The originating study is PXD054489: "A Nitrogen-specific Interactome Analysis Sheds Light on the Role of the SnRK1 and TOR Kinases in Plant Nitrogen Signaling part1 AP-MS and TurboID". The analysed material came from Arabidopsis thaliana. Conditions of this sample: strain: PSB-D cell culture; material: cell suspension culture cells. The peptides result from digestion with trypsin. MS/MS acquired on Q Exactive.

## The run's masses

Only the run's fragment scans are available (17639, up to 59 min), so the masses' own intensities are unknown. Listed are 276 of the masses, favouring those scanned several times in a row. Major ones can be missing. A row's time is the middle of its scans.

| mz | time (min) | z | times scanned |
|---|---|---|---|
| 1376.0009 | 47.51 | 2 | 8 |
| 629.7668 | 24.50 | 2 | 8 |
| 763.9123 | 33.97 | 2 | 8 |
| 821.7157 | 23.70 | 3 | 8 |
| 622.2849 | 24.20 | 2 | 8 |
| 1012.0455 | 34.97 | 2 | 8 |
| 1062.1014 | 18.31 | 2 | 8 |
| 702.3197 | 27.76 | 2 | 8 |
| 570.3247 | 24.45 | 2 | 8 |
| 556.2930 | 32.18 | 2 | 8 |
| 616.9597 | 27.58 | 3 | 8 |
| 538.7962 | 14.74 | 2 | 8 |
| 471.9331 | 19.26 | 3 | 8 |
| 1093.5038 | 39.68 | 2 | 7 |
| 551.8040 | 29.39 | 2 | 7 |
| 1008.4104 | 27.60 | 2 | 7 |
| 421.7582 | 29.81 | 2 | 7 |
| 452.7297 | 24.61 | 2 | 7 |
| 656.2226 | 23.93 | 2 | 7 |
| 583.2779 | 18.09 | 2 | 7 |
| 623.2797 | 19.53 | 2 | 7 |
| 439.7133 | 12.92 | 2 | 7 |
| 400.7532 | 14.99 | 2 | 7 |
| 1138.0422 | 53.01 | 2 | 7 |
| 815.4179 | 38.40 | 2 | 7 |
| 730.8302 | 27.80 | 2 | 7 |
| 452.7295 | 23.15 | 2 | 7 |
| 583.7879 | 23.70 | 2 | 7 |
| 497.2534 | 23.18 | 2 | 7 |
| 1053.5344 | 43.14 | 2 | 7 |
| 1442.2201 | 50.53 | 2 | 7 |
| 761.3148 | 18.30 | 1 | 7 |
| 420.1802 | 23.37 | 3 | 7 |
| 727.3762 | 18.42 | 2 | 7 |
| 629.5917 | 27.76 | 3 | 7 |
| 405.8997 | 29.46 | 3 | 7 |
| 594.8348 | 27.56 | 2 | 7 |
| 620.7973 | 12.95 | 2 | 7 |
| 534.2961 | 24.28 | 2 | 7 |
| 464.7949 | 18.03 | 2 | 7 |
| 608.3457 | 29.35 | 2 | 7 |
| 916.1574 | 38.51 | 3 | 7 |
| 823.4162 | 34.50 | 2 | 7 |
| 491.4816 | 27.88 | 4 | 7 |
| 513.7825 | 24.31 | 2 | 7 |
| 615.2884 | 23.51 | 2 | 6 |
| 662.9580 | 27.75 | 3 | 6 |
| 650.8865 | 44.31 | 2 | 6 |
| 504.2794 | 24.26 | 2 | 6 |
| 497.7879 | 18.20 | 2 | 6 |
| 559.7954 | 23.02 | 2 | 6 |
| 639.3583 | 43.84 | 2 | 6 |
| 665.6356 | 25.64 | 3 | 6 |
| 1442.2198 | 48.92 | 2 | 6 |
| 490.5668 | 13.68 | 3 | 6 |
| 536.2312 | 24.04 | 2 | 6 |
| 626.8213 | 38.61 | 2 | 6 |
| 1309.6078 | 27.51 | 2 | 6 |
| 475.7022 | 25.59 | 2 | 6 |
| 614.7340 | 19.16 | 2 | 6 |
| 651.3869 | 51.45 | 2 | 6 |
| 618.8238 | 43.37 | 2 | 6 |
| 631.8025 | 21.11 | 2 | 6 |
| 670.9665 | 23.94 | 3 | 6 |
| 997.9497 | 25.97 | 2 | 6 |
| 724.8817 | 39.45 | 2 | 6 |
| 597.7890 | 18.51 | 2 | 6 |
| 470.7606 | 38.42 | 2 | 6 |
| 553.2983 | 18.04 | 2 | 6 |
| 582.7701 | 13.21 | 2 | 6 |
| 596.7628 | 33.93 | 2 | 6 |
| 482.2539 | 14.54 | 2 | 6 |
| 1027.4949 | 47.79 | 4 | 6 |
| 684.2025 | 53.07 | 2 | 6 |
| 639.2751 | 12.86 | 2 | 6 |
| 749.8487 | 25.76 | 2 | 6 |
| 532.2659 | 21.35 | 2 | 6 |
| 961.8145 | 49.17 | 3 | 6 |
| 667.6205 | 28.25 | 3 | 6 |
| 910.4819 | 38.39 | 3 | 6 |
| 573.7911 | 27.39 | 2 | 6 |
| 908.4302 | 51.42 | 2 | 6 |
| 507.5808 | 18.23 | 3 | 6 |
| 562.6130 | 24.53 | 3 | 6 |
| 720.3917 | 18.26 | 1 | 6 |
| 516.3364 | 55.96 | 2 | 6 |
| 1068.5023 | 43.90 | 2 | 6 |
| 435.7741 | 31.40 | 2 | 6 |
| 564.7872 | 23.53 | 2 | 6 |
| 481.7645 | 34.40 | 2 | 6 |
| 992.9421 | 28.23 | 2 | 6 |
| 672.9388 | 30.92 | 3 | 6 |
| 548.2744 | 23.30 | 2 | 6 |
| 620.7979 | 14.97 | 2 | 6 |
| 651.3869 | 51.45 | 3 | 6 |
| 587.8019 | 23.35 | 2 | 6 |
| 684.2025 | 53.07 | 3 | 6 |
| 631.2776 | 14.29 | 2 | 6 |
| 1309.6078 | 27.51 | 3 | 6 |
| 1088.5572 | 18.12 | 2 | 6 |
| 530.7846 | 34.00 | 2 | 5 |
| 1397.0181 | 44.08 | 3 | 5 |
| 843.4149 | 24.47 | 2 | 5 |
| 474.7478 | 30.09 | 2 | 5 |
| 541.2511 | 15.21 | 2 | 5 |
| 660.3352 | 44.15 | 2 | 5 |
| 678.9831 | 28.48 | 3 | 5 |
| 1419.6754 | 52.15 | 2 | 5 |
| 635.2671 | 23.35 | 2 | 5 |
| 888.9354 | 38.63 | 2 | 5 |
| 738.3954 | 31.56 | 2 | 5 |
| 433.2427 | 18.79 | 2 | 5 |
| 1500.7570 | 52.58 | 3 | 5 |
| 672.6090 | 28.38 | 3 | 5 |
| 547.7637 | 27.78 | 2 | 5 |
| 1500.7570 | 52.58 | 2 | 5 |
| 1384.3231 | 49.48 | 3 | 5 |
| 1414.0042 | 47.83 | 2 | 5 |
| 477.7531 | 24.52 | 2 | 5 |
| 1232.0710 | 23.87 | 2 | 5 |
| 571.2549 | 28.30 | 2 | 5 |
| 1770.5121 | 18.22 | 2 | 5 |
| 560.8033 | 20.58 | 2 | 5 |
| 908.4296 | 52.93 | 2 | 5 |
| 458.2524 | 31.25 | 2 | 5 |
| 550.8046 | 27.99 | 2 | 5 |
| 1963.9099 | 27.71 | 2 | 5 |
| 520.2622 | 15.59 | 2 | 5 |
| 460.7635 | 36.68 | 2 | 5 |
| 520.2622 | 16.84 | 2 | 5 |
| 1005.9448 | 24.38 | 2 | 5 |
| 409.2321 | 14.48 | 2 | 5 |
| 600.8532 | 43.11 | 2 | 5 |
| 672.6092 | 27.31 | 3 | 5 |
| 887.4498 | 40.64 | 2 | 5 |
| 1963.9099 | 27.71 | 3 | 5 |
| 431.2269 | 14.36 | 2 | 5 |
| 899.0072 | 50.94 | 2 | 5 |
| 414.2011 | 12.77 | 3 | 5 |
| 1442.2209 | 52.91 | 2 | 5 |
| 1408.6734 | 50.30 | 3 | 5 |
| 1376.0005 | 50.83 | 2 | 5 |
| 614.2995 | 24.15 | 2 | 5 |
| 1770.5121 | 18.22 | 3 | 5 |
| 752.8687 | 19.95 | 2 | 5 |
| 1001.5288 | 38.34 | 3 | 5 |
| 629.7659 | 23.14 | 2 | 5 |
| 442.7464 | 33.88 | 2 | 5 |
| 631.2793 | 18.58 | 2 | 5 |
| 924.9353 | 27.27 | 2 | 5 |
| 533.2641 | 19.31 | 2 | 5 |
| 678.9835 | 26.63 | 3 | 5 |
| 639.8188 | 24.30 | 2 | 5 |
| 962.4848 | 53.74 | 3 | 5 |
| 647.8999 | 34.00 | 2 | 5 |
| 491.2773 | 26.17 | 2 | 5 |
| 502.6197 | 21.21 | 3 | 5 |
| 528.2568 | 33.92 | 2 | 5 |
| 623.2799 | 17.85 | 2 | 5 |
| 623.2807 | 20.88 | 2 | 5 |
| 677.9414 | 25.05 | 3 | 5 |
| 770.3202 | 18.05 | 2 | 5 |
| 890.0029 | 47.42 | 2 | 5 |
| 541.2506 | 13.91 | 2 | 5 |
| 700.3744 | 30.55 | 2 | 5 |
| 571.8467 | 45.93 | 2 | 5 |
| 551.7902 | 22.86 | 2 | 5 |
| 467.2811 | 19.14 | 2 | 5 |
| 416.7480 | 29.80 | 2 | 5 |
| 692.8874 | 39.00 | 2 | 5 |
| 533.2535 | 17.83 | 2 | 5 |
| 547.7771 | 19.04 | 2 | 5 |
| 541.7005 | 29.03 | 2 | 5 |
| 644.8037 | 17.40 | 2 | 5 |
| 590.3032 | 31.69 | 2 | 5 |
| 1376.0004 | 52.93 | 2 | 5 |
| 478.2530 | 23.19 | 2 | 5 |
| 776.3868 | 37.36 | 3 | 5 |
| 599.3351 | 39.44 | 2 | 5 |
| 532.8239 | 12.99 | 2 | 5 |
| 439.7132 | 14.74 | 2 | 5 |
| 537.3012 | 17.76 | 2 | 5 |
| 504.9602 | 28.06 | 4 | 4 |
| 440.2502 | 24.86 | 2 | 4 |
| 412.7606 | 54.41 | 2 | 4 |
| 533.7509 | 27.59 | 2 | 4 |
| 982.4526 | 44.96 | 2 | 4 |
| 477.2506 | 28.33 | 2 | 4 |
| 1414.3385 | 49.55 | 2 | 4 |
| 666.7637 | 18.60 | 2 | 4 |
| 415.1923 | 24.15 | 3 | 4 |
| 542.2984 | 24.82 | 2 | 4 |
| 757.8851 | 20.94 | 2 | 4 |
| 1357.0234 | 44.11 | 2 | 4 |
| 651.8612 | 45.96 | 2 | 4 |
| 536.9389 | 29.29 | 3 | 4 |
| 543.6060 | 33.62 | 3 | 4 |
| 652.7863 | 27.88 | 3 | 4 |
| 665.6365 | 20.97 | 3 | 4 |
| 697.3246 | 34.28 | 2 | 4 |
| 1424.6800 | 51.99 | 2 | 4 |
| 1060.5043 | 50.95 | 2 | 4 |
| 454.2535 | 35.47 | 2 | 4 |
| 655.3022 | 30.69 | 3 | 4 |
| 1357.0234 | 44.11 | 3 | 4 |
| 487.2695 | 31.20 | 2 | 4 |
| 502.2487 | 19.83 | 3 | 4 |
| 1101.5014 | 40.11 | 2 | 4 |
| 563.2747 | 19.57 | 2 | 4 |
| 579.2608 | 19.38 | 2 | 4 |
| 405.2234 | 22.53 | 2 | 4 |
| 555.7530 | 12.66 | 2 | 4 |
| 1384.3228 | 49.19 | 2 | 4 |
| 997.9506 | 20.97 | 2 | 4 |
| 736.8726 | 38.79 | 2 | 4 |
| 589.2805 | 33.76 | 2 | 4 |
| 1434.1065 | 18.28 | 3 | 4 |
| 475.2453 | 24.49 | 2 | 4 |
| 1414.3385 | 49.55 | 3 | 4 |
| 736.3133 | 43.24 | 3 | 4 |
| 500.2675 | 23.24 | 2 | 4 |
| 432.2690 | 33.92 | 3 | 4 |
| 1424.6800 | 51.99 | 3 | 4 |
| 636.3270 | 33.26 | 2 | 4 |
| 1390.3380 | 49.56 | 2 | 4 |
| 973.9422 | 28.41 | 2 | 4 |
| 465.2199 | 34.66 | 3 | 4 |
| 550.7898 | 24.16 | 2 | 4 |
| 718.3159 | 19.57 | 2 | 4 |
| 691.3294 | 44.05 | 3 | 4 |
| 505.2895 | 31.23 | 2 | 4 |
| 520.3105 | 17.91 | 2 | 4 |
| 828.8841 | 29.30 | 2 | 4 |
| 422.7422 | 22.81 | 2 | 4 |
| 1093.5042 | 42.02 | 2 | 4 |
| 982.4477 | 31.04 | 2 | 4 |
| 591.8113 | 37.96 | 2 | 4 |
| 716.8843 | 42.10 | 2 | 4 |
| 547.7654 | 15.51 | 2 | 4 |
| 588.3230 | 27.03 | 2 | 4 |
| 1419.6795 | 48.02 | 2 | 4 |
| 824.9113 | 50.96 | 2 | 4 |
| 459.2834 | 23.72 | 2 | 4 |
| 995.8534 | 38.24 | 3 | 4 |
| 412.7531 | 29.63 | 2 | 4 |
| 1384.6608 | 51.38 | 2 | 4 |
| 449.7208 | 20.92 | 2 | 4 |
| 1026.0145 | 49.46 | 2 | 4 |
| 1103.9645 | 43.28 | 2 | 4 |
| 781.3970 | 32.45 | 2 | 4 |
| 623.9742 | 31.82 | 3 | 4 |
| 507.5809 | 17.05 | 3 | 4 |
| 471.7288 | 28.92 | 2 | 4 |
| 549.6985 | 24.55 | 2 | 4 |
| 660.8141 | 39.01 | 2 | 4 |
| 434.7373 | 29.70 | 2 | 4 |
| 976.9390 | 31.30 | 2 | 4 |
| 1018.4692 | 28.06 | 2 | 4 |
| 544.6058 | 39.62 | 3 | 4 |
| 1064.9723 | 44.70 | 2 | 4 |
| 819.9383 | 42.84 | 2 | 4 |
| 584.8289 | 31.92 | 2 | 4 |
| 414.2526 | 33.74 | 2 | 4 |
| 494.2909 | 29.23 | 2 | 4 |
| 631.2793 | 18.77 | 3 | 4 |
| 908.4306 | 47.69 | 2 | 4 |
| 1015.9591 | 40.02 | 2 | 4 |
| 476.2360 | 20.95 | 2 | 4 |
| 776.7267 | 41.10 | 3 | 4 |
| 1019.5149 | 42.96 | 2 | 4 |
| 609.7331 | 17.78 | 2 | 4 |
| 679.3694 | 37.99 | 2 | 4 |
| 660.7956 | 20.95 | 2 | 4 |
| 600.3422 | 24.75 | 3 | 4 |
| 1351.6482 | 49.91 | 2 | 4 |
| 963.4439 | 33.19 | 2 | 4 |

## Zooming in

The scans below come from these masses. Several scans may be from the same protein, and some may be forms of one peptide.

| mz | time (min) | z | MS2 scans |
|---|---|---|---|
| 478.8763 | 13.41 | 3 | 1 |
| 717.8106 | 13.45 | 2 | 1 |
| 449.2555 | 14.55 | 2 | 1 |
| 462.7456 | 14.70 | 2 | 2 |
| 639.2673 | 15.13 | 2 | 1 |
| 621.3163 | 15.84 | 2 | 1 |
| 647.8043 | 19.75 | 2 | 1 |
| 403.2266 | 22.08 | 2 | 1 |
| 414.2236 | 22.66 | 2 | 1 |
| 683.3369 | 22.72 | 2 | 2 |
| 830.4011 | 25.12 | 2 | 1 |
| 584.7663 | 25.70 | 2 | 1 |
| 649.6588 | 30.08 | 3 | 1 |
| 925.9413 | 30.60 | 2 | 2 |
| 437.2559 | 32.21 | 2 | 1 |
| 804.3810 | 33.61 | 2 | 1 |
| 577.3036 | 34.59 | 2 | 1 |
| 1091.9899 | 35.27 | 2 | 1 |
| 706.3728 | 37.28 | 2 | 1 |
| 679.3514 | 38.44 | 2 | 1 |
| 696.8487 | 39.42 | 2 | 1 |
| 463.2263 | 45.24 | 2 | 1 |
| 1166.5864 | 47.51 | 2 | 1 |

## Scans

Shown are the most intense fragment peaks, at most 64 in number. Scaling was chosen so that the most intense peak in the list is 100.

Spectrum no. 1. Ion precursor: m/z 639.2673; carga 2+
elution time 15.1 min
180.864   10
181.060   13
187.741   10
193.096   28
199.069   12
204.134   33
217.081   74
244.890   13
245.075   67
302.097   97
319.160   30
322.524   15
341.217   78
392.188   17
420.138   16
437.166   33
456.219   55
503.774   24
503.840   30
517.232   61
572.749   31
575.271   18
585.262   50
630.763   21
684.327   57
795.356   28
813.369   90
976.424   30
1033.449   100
Suggested sequence: DEGYEVEHDGK 99%
Source protein: Serine/threonine-protein phosphatase 5 (PAPP5, Q84XU2)
Peak identities: y2 = 204.134, a2 = 217.081, b2 = 245.075, b3 = 302.097, y3 = 319.160, y4 = 456.219, y9^2 = 517.232, y10-18^2 = 572.749, y5 = 585.262, y6 = 684.327, y7-18 = 795.356, y7 = 813.369, y8 = 976.424, y9 = 1033.449

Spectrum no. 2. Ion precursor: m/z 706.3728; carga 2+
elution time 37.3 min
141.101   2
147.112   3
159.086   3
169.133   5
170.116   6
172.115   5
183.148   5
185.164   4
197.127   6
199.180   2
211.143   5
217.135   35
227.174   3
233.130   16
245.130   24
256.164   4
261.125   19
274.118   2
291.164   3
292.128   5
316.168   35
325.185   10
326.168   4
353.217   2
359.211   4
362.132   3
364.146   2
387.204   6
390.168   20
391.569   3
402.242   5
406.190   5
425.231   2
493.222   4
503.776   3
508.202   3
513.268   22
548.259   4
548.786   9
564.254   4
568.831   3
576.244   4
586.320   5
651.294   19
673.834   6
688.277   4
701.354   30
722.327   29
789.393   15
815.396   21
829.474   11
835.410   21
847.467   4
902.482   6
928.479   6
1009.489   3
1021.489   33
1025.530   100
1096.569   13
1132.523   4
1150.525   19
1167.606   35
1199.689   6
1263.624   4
Suggested sequence: MIAAPINPSDINR 99%
Source protein: Enoyl-[acyl-carrier-protein] reductase, mitochondrial (At3g45770, Q8LCU7)
Peak identities: internal-PI-28 = 183.148, internal-PI = 211.143, a2 = 217.135, b2 = 245.130, internal-IAA = 256.164, b3 = 316.168, internal-PIN = 325.185, internal-IAAP = 353.217, a4 = 359.211, b4 = 387.204, y3 = 402.242, y9^2 = 513.268, y10^2 = 548.786, y6 = 701.354, y7 = 815.396, y8 = 928.479, y9 = 1025.530, y10 = 1096.569, y11 = 1167.606
Likely co-fragmented peptide: M[Oxidation]LEWLASASDGSK/2 at m/z 705.83, with y1 = 147.112, b2 = 261.125, y3 = 291.164, b3 = 390.168, y4 = 406.190, y5 = 493.222, b4 = 576.244, y7 = 651.294, y8 = 722.327, y9 = 835.410, y10 = 1021.489, y11 = 1150.525

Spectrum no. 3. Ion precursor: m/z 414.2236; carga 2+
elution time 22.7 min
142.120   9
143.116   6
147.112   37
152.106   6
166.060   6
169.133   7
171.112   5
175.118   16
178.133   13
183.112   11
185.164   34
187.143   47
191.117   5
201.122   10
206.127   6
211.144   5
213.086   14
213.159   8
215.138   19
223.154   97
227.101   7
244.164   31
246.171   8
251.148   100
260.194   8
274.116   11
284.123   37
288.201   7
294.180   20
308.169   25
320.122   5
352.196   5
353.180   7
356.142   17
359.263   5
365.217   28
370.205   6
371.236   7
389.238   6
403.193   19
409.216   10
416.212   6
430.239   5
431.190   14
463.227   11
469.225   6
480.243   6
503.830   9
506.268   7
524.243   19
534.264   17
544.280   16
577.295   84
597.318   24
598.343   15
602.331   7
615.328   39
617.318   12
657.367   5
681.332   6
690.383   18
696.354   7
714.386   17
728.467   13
Suggested sequence: HLPDAFK 99%
Source protein: Ketol-acid reductoisomerase, chloroplastic (At3g58610, Q05758)
Peak identities: y1 = 147.112, a2 = 223.154, b2 = 251.148, internal-PDA = 284.123, y2 = 294.180, y3 = 365.217, internal-PDAF = 431.190, b4 = 463.227, y4 = 480.243, a5 = 506.268, b5 = 534.264, y5 = 577.295, b6 = 681.332, y6 = 690.383

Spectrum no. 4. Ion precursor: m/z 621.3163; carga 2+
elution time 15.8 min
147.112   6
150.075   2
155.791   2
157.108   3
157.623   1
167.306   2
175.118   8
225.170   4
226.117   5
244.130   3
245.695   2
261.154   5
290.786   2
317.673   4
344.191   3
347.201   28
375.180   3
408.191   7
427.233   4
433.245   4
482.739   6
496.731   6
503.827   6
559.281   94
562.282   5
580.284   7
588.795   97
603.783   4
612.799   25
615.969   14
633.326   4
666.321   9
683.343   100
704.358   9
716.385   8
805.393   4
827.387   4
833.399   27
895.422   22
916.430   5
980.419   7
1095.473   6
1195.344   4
Suggested sequence: RLSPNDPDATR 40% or none of these 60%
Source protein: Serine/threonine-protein phosphatase 5 (PAPP5, Q84XU2), if the peptide is right
Peak identities: y1-18 = 157.108, y1 = 175.118, y3 = 347.201, y5 = 559.281, prec-17^2 = 612.799, b6-17 = 666.321, b6 = 683.343, b8 = 895.422

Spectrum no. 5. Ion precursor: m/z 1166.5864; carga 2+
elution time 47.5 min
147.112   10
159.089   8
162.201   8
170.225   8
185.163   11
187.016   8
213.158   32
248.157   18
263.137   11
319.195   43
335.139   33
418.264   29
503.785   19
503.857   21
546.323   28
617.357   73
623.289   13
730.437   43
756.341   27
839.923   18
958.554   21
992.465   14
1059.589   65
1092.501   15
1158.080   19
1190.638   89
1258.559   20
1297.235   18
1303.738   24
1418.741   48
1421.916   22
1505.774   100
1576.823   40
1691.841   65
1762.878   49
Suggested sequence: VLGQGDADASDLMTDILAQVATK 99%
Source protein: AP-1 complex subunit gamma-1 (GAMMA-ADR, Q84K16)
Peak identities: y1 = 147.112, a2 = 185.163, b2 = 213.158, y2 = 248.157, y3 = 319.195, y4 = 418.264, y5 = 546.323, y6 = 617.357, y7 = 730.437, b8 = 756.341, y9 = 958.554, y10 = 1059.589, prec-17^2 = 1158.080, y11 = 1190.638, y12 = 1303.738, y13 = 1418.741, y14 = 1505.774, y15 = 1576.823, y16 = 1691.841, y17 = 1762.878

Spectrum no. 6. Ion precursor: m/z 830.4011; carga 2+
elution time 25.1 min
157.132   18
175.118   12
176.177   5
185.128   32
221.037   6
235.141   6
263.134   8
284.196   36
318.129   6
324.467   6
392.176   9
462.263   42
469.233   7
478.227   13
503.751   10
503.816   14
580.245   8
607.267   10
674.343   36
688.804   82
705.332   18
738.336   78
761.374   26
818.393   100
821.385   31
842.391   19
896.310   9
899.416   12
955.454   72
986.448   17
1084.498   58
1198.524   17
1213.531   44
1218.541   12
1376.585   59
Suggested sequence: AIVYEEHGSPDSVTR 99%
Source protein: Enoyl-[acyl-carrier-protein] reductase, mitochondrial (At3g45770, Q8LCU7)
Peak identities: a2 = 157.132, y1 = 175.118, b2 = 185.128, b3 = 284.196, internal-VYE = 392.176, y4 = 462.263, y9-18^2 = 469.233, y9^2 = 478.227, y11^2 = 607.267, y6 = 674.343, y12^2 = 688.804, b6 = 705.332, y13^2 = 738.336, y7 = 761.374, y8 = 818.393, prec-18^2 = 821.385, b7 = 842.391, b8 = 899.416, y9 = 955.454, b9 = 986.448, y10 = 1084.498, b11 = 1198.524, y11 = 1213.531, y12 = 1376.585

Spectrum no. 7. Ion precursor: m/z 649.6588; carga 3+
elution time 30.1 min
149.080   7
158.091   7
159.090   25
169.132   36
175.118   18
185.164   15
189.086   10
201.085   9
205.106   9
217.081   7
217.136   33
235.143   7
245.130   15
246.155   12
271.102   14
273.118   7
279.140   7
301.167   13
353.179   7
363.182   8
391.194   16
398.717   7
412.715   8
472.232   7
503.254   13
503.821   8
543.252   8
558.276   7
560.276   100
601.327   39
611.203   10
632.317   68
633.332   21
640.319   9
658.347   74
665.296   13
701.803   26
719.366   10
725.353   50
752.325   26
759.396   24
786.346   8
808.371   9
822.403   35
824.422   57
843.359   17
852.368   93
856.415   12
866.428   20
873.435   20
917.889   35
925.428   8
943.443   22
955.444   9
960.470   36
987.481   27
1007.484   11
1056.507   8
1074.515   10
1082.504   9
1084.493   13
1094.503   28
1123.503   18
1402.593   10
Suggested sequence: LNREPDVYSNTGPITDR 99%
Source protein: Protein PAT1 homolog (PAT1, Q0WPK4)
Peak identities: y1-17 = 158.091, y1 = 175.118, y2-17 = 273.118, y5^2 = 301.167, b6^2 = 363.182, y3 = 391.194, b7^2 = 412.715, y5 = 601.327, y6 = 658.347, b6 = 725.353, y7 = 759.396, b7 = 824.422, y8-17 = 856.415, y8 = 873.435, y9-17 = 943.443, y9 = 960.470, b8 = 987.481, b9-18 = 1056.507, b9 = 1074.515

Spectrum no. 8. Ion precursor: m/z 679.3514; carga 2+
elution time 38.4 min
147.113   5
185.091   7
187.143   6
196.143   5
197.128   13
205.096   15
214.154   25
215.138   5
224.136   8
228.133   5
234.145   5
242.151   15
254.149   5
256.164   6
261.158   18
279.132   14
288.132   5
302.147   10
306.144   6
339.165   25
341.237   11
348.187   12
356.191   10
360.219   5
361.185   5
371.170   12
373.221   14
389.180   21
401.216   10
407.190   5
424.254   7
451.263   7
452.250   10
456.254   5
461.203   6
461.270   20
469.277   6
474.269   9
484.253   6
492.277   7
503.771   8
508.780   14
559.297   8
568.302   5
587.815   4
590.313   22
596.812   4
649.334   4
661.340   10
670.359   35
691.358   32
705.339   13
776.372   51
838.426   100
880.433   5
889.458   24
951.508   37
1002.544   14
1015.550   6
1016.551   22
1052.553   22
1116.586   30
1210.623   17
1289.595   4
Suggested sequence: FGTTIFTETVNK 99%
Source protein: Thioredoxin reductase 2 (NTR2, Q39242)
Peak identities: y1 = 147.113, internal-TI-28 = 187.143, internal-TI-18 = 197.128, b2 = 205.096, internal-TI = 215.138, y2 = 261.158, b3-18 = 288.132, b3 = 306.144, y3 = 360.219, b4-18 = 389.180, b4 = 407.190, y4 = 461.270, y10-18^2 = 568.302, y5 = 590.313, y11-18^2 = 596.812, b6-18 = 649.334, y6 = 691.358, y7 = 838.426, y8 = 951.508, y9 = 1052.553, y11 = 1210.623
Likely co-fragmented peptide: QINLIADEINSK/2 at m/z 679.37, with y2 = 234.145, y3 = 348.187, b3 = 356.191, b4 = 469.277, y6 = 705.339, y7 = 776.372, y8 = 889.458, y9 = 1002.544, y10 = 1116.586

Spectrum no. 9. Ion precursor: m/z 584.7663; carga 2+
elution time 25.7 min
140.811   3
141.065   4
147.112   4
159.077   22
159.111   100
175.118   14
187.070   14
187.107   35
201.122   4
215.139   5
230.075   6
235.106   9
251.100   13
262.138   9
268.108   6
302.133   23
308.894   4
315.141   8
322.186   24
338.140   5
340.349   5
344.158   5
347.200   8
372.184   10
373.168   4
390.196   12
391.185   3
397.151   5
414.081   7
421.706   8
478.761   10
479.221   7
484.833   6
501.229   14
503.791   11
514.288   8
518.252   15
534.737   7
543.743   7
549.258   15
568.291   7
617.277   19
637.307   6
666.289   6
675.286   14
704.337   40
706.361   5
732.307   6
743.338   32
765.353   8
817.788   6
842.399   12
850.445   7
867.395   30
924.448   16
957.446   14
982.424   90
Suggested sequence: SVDYWQQDK 99%
Source protein: YTH domain-containing family protein (At3g13060, A0A384LL64)
Peak identities: y1 = 147.112, a2 = 159.111, b2 = 187.107, y2 = 262.138, b3 = 302.133, internal-WQ = 315.141, y5-17^2 = 344.158, y3-18 = 372.184, y3-17 = 373.168, y3 = 390.196, y4-17 = 501.229, y4 = 518.252, y5 = 704.337, y6 = 867.395, y7 = 982.424

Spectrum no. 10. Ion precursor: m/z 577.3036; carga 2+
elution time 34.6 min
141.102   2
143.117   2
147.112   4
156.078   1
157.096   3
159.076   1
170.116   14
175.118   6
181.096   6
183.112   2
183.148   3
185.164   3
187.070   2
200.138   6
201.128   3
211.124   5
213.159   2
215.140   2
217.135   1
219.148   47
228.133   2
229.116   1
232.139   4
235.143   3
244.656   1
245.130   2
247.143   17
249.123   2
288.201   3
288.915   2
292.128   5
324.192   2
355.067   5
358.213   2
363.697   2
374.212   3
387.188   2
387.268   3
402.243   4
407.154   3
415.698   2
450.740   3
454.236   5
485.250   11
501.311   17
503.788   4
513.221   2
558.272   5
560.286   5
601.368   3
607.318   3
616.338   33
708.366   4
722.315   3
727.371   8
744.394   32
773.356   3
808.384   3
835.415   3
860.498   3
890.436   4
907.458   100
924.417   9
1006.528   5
Suggested sequence: FVYQDVNLR 99%
Source protein: Small ribosomal subunit protein uS3m (RPS3, Q95749)
Peak identities: y1 = 175.118, internal-NL-28 = 200.138, a2 = 219.148, internal-NL = 228.133, b2 = 247.143, y2 = 288.201, internal-YQ = 292.128, y6-18^2 = 363.697, y3 = 402.243, internal-YQD = 407.154, y7^2 = 454.236, y4 = 501.311, y5 = 616.338, y6-17 = 727.371, y6 = 744.394, y7-17 = 890.436, y7 = 907.458, y8 = 1006.528

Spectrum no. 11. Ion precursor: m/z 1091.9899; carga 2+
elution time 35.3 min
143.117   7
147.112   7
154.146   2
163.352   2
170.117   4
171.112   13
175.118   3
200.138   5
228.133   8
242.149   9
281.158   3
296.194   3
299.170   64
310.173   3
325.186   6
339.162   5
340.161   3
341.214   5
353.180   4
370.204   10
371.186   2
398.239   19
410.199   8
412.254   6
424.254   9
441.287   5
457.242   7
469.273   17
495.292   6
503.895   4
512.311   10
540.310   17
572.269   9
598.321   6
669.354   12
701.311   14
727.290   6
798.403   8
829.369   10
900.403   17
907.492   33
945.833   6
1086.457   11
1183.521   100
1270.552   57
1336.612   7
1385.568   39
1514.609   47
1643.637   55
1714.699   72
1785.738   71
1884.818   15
Suggested sequence: GLQVAAEEDSPGEAQEDFYK 99%
Source protein: Calmodulin-binding transcription activator 6 (CAMTA6, Q9LSP8)
Peak identities: a2 = 143.117, y1 = 147.112, b2 = 171.112, internal-QV-28 = 200.138, internal-QV = 228.133, internal-LQ = 242.149, b3-18 = 281.158, b3 = 299.170, y2 = 310.173, internal-LQV = 341.214, internal-QVAA = 370.204, b4 = 398.239, internal-LQVA = 412.254, y3 = 457.242, b5 = 469.273, b6 = 540.310, y4 = 572.269, b7 = 669.354, y5 = 701.311, b8 = 798.403, y6 = 829.369, y7 = 900.403, y9 = 1086.457, y10 = 1183.521, y11 = 1270.552, y12 = 1385.568, y13 = 1514.609, y15 = 1714.699, y16 = 1785.738, y17 = 1884.818

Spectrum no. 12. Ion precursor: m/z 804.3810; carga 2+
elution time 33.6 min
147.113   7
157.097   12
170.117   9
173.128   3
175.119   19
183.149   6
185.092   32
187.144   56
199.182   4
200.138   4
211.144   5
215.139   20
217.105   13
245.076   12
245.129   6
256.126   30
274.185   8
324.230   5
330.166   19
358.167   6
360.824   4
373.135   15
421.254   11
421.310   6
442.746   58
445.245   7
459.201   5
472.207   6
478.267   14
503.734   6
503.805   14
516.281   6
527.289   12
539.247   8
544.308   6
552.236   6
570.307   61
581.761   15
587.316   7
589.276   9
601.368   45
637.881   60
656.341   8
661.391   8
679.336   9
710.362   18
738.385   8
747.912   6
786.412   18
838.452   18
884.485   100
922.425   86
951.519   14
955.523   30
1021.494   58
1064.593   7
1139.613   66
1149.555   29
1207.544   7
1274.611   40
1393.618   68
Suggested sequence: TLDEQVDQEEFVR 99%
Source protein: Sodium/calcium exchanger NCL (NCL, Q8L636)
Peak identities: y1 = 175.119, a2 = 187.144, b2 = 215.139, y2 = 274.185, b3 = 330.166, internal-DEQ = 373.135, y3 = 421.254, b4 = 459.201, y5 = 679.336, y7 = 922.425, y8 = 1021.494, y9 = 1149.555, y11 = 1393.618

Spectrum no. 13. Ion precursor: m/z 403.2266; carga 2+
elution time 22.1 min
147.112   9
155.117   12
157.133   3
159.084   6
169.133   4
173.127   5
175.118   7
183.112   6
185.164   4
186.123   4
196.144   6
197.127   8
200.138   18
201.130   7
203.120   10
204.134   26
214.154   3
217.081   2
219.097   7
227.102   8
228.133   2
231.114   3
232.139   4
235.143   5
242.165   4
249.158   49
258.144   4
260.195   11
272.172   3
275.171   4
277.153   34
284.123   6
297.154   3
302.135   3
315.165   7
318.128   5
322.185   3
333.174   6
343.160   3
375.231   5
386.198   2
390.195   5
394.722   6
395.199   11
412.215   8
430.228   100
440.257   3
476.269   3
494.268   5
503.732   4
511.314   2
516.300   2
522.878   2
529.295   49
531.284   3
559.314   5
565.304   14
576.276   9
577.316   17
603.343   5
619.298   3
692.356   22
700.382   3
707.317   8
Suggested sequence: IYVPEGK 99%
Source protein: Pyruvate decarboxylase 2 (PDC2, Q9FFT4)
Peak identities: y1 = 147.112, internal-VP-28 = 169.133, y2-18 = 186.123, internal-VP = 197.127, y2 = 204.134, internal-PE = 227.102, a2 = 249.158, b2 = 277.153, internal-PEG = 284.123, y3-18 = 315.165, y3 = 333.174, y4-18 = 412.215, y4 = 430.228, y5 = 529.295, y6 = 692.356

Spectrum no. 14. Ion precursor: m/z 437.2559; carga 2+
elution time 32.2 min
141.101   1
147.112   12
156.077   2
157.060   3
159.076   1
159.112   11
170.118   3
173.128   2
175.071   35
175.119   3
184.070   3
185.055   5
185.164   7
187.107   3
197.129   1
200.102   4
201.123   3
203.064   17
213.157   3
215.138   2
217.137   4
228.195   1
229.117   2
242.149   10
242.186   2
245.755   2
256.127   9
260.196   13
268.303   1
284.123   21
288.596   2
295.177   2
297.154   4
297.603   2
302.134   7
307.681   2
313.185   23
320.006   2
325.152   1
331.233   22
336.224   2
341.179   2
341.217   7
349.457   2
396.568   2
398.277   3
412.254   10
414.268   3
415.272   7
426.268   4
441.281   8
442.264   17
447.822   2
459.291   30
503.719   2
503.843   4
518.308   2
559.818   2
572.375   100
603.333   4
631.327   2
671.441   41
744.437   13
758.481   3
Suggested sequence: DSVIQALK 99%
Source protein: Protein DNA-DAMAGE INDUCIBLE 1 (DDI1, Q1EBV4)
Peak identities: y1 = 147.112, internal-SV-28 = 159.112, a2 = 175.071, b2-18 = 185.055, internal-SV = 187.107, internal-QA = 200.102, b2 = 203.064, internal-IQ = 242.149, y2-18 = 242.186, y2 = 260.196, b3-18 = 284.123, b3 = 302.134, internal-IQA = 313.185, y3 = 331.233, y6^2 = 336.224, internal-VIQ = 341.217, internal-VIQA = 412.254, internal-IQAL = 426.268, y4-18 = 441.281, y4-17 = 442.264, y4 = 459.291, y5 = 572.375, y6 = 671.441, y7 = 758.481

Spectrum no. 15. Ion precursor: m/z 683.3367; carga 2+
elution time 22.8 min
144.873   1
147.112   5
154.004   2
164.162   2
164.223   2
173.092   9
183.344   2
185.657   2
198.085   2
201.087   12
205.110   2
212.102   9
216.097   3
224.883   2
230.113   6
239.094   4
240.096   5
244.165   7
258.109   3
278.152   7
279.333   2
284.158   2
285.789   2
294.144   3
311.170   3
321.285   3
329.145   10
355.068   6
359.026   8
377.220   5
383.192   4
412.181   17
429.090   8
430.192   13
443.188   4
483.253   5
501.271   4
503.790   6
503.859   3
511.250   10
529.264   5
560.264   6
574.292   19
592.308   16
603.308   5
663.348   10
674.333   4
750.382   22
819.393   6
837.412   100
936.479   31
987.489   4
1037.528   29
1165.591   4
Suggested sequence: unknown

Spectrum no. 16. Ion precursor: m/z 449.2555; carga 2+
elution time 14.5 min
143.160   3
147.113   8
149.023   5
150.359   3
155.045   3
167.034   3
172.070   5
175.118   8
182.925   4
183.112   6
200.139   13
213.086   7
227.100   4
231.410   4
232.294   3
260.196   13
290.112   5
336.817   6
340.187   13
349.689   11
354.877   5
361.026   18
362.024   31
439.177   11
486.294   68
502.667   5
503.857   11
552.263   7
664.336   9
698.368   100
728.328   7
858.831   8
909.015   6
Suggested sequence: AKPDPELK 95%
Source protein: Peroxisomal fatty acid beta-oxidation multifunctional protein MFP2 (MFP2, Q9ZPI5)
Peak identities: y1 = 147.113, b2-17 = 183.112, b2 = 200.139, internal-PD = 213.086, internal-PE = 227.100, y2 = 260.196, internal-PEL = 340.187, y6^2 = 349.689, y4 = 486.294, internal-PDPEL = 552.263, y6 = 698.368

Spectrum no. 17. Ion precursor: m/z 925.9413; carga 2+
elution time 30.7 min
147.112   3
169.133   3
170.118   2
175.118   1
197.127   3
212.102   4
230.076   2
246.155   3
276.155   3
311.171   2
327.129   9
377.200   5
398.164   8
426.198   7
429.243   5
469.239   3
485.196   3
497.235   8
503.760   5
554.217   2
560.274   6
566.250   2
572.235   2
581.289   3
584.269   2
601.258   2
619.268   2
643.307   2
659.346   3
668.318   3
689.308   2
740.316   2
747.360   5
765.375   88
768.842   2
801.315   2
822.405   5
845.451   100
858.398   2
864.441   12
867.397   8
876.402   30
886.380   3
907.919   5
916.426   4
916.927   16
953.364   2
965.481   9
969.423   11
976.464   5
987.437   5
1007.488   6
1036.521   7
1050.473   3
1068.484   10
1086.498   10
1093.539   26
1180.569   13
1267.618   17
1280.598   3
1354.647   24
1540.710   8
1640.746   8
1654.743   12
Suggested sequence: VPNDASSSGATVPSGFTEK 99%
Source protein: Protein DNA-DAMAGE INDUCIBLE 1 (DDI1, Q1EBV4)
Peak identities: y1 = 147.112, a2 = 169.133, b2 = 197.127, internal-PN = 212.102, internal-ND = 230.076, y2 = 276.155, b3 = 311.171, internal-PND = 327.129, y3 = 377.200, internal-PNDA = 398.164, b4 = 426.198, a5 = 469.239, internal-PNDAS = 485.196, b5 = 497.235, b6-18 = 566.250, y5 = 581.289, b6 = 584.269, internal-PSGFTE = 619.268, y6 = 668.318, b8-18 = 740.316, y7-18 = 747.360, y7 = 765.375, y8 = 864.441, y18-18^2 = 867.397, y18^2 = 876.402, b10 = 886.380, prec-18^2 = 916.927, y9 = 965.481, b11-18 = 969.423, b11 = 987.437, y10 = 1036.521, b12-18 = 1068.484, b12 = 1086.498, y11 = 1093.539, y12 = 1180.569, y13 = 1267.618, y14 = 1354.647, y16 = 1540.710, y17 = 1654.743

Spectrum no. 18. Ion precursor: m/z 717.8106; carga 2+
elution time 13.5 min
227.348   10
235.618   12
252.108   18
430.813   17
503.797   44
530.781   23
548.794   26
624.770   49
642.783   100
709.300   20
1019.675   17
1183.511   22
Suggested sequence: HNNTSYENYHR 60% or none of these 40%
Source protein: Pyruvate decarboxylase 2 (PDC2, Q9FFT4), if the peptide is right
Peak identities: b2 = 252.108, prec-17^2 = 709.300, y9 = 1183.511

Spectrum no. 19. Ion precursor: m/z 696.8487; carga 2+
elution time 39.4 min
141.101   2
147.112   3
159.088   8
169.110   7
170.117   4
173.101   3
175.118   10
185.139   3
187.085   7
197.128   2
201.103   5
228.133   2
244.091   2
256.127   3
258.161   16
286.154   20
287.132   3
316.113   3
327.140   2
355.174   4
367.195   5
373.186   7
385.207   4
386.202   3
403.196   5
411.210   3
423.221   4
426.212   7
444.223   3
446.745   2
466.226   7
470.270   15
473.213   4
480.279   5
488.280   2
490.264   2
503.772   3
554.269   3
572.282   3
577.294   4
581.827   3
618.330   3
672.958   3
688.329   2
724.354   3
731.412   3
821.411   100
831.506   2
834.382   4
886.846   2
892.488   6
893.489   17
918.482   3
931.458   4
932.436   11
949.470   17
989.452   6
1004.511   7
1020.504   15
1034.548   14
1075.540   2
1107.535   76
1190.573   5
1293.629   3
Suggested sequence: VWSAQPFSSLDR 99%
Source protein: Protein PAT1 homolog (PAT1, Q0WPK4)
Peak identities: y1 = 175.118, a2 = 258.161, b2 = 286.154, internal-SAQ = 287.132, b3-18 = 355.174, b3 = 373.186, y3-17 = 386.202, y7^2 = 411.210, b4-18 = 426.212, b4 = 444.223, internal-WSAQ = 473.213, y4 = 490.264, y10^2 = 554.269, b5 = 572.282, y5 = 577.294, prec-17^2 = 688.329, y6 = 724.354, y7 = 821.411, y8-18 = 931.458, y8-17 = 932.436, y8 = 949.470, y9 = 1020.504, y10 = 1107.535, y11 = 1293.629

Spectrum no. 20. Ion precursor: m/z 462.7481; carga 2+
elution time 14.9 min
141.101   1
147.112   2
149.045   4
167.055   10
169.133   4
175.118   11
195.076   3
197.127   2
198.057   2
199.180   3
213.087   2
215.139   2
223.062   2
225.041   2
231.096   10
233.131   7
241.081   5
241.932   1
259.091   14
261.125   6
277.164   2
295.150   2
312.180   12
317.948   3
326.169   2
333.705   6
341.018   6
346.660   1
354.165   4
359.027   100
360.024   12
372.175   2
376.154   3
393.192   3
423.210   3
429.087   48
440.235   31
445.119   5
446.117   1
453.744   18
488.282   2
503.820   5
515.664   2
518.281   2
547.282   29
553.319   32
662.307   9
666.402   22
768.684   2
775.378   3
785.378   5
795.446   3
Suggested sequence: EEILQHR 99%
Source protein: Eukaryotic translation initiation factor isoform 4G-2 (EIF(ISO)4G2, O82233)
Peak identities: y1 = 175.118, a2 = 231.096, b2-18 = 241.081, b2 = 259.091, y4^2 = 277.164, y2-17 = 295.150, y2 = 312.180, y5^2 = 333.705, b3-18 = 354.165, b3 = 372.175, y3-17 = 423.210, y3 = 440.235, prec-18^2 = 453.744, y4 = 553.319, y5 = 666.402, y6 = 795.446

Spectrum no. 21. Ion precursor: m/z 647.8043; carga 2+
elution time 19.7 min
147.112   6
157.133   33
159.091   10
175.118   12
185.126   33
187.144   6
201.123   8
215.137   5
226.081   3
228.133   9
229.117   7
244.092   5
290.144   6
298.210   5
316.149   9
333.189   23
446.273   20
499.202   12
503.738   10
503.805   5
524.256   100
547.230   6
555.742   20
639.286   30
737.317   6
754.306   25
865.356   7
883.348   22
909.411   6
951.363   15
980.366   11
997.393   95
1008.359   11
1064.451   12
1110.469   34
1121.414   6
Suggested sequence: ALINEDDPHDR 99%
Source protein: AP-1 complex subunit gamma-1 (GAMMA-ADR, Q84K16)
Peak identities: a2 = 157.133, y1 = 175.118, b2 = 185.126, internal-NE-18 = 226.081, internal-IN = 228.133, internal-NE = 244.092, y2 = 290.144, b3 = 298.210, y8^2 = 499.202, y4 = 524.256, y9-17^2 = 547.230, y9^2 = 555.742, y5 = 639.286, y6 = 754.306, y7 = 883.348, y8-17 = 980.366, y8 = 997.393, y9 = 1110.469

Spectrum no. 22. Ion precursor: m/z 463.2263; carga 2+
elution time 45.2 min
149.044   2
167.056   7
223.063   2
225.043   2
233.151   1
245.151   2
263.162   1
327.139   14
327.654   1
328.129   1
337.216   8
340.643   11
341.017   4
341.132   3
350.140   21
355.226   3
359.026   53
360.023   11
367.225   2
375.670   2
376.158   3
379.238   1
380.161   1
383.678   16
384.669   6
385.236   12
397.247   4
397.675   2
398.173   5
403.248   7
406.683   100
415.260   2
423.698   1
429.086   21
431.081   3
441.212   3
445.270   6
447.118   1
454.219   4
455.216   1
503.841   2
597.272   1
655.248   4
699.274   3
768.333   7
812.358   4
Suggested sequence: none found

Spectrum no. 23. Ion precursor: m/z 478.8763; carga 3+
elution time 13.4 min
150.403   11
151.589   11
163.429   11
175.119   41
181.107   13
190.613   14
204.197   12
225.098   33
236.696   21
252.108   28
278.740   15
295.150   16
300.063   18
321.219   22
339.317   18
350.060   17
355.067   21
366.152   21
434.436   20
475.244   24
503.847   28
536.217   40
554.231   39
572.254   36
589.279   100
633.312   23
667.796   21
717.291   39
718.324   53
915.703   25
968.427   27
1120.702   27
Suggested sequence: HNNTSYENYHR 99%
Source protein: Pyruvate decarboxylase 2 (PDC2, Q9FFT4)
Peak identities: y1 = 175.119, b4-18^2 = 225.098, b2 = 252.108, y4^2 = 295.150, b3 = 366.152, y3 = 475.244, b5-18 = 536.217, b5 = 554.231, y4-17 = 572.254, y4 = 589.279, b6 = 717.291, y5 = 718.324, y7 = 968.427

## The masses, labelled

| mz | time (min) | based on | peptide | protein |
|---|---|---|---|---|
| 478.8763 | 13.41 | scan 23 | HNNTSYENYHR | PDC2 |
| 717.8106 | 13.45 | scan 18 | HNNTSYENYHR (uncertain) | PDC2, if the peptide is right |
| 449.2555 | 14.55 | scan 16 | AKPDPELK | MFP2 |
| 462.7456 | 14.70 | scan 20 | EEILQHR | EIF(ISO)4G2 |
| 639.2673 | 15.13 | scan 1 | DEGYEVEHDGK | PAPP5 |
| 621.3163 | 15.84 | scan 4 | RLSPNDPDATR (only a guess) | PAPP5, if the peptide is right |
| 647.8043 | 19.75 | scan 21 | ALINEDDPHDR | GAMMA-ADR |
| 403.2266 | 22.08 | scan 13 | IYVPEGK | PDC2 |
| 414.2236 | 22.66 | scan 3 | HLPDAFK | At3g58610 |
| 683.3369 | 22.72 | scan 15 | unlabelled | - |
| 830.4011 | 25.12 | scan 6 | AIVYEEHGSPDSVTR | At3g45770 |
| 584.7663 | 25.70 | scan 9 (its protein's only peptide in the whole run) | SVDYWQQDK | YTH domain-containing family protein (A0A384LL64) (rests on one peptide) |
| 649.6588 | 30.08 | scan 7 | LNREPDVYSNTGPITDR | PAT1 |
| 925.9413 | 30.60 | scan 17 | VPNDASSSGATVPSGFTEK | DDI1 |
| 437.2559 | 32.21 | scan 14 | DSVIQALK | DDI1 |
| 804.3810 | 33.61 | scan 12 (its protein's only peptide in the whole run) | TLDEQVDQEEFVR | NCL (rests on one peptide) |
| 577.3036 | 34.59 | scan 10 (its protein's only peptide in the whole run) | FVYQDVNLR | RPS3 (rests on one peptide) |
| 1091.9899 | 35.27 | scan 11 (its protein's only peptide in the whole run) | GLQVAAEEDSPGEAQEDFYK | CAMTA6 (rests on one peptide) |
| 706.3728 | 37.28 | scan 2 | MIAAPINPSDINR | At3g45770 |
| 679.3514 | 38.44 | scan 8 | FGTTIFTETVNK | NTR2 |
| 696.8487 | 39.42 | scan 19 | VWSAQPFSSLDR | PAT1 |
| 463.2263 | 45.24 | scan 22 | unlabelled | - |
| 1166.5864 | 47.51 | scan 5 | VLGQGDADASDLMTDILAQVATK | GAMMA-ADR |

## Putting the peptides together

- Scans 2 and 6: 2 peptides of Enoyl-[acyl-carrier-protein] reductase, mitochondrial (At3g45770, Q8LCU7). These scans cover residues 47-61 and 79-91 of its 375 residues.
- Scans 5 and 21: 2 peptides of AP-1 complex subunit gamma-1 (GAMMA-ADR, Q84K16). These scans cover residues 39-49 and 259-281 of its 876 residues.
- Scans 7 and 19: 2 peptides of Protein PAT1 homolog (PAT1, Q0WPK4). These scans cover residues 95-111 and 147-158 of its 793 residues.
- Scans 13 and 23: 2 peptides of Pyruvate decarboxylase 2 (PDC2, Q9FFT4). These scans cover residues 382-399 of its 607 residues. Scan 18 may belong here too.
- Scans 14 and 17: 2 peptides of Protein DNA-DAMAGE INDUCIBLE 1 (DDI1, Q1EBV4). These scans cover residues 334-352 and 391-398 of its 414 residues.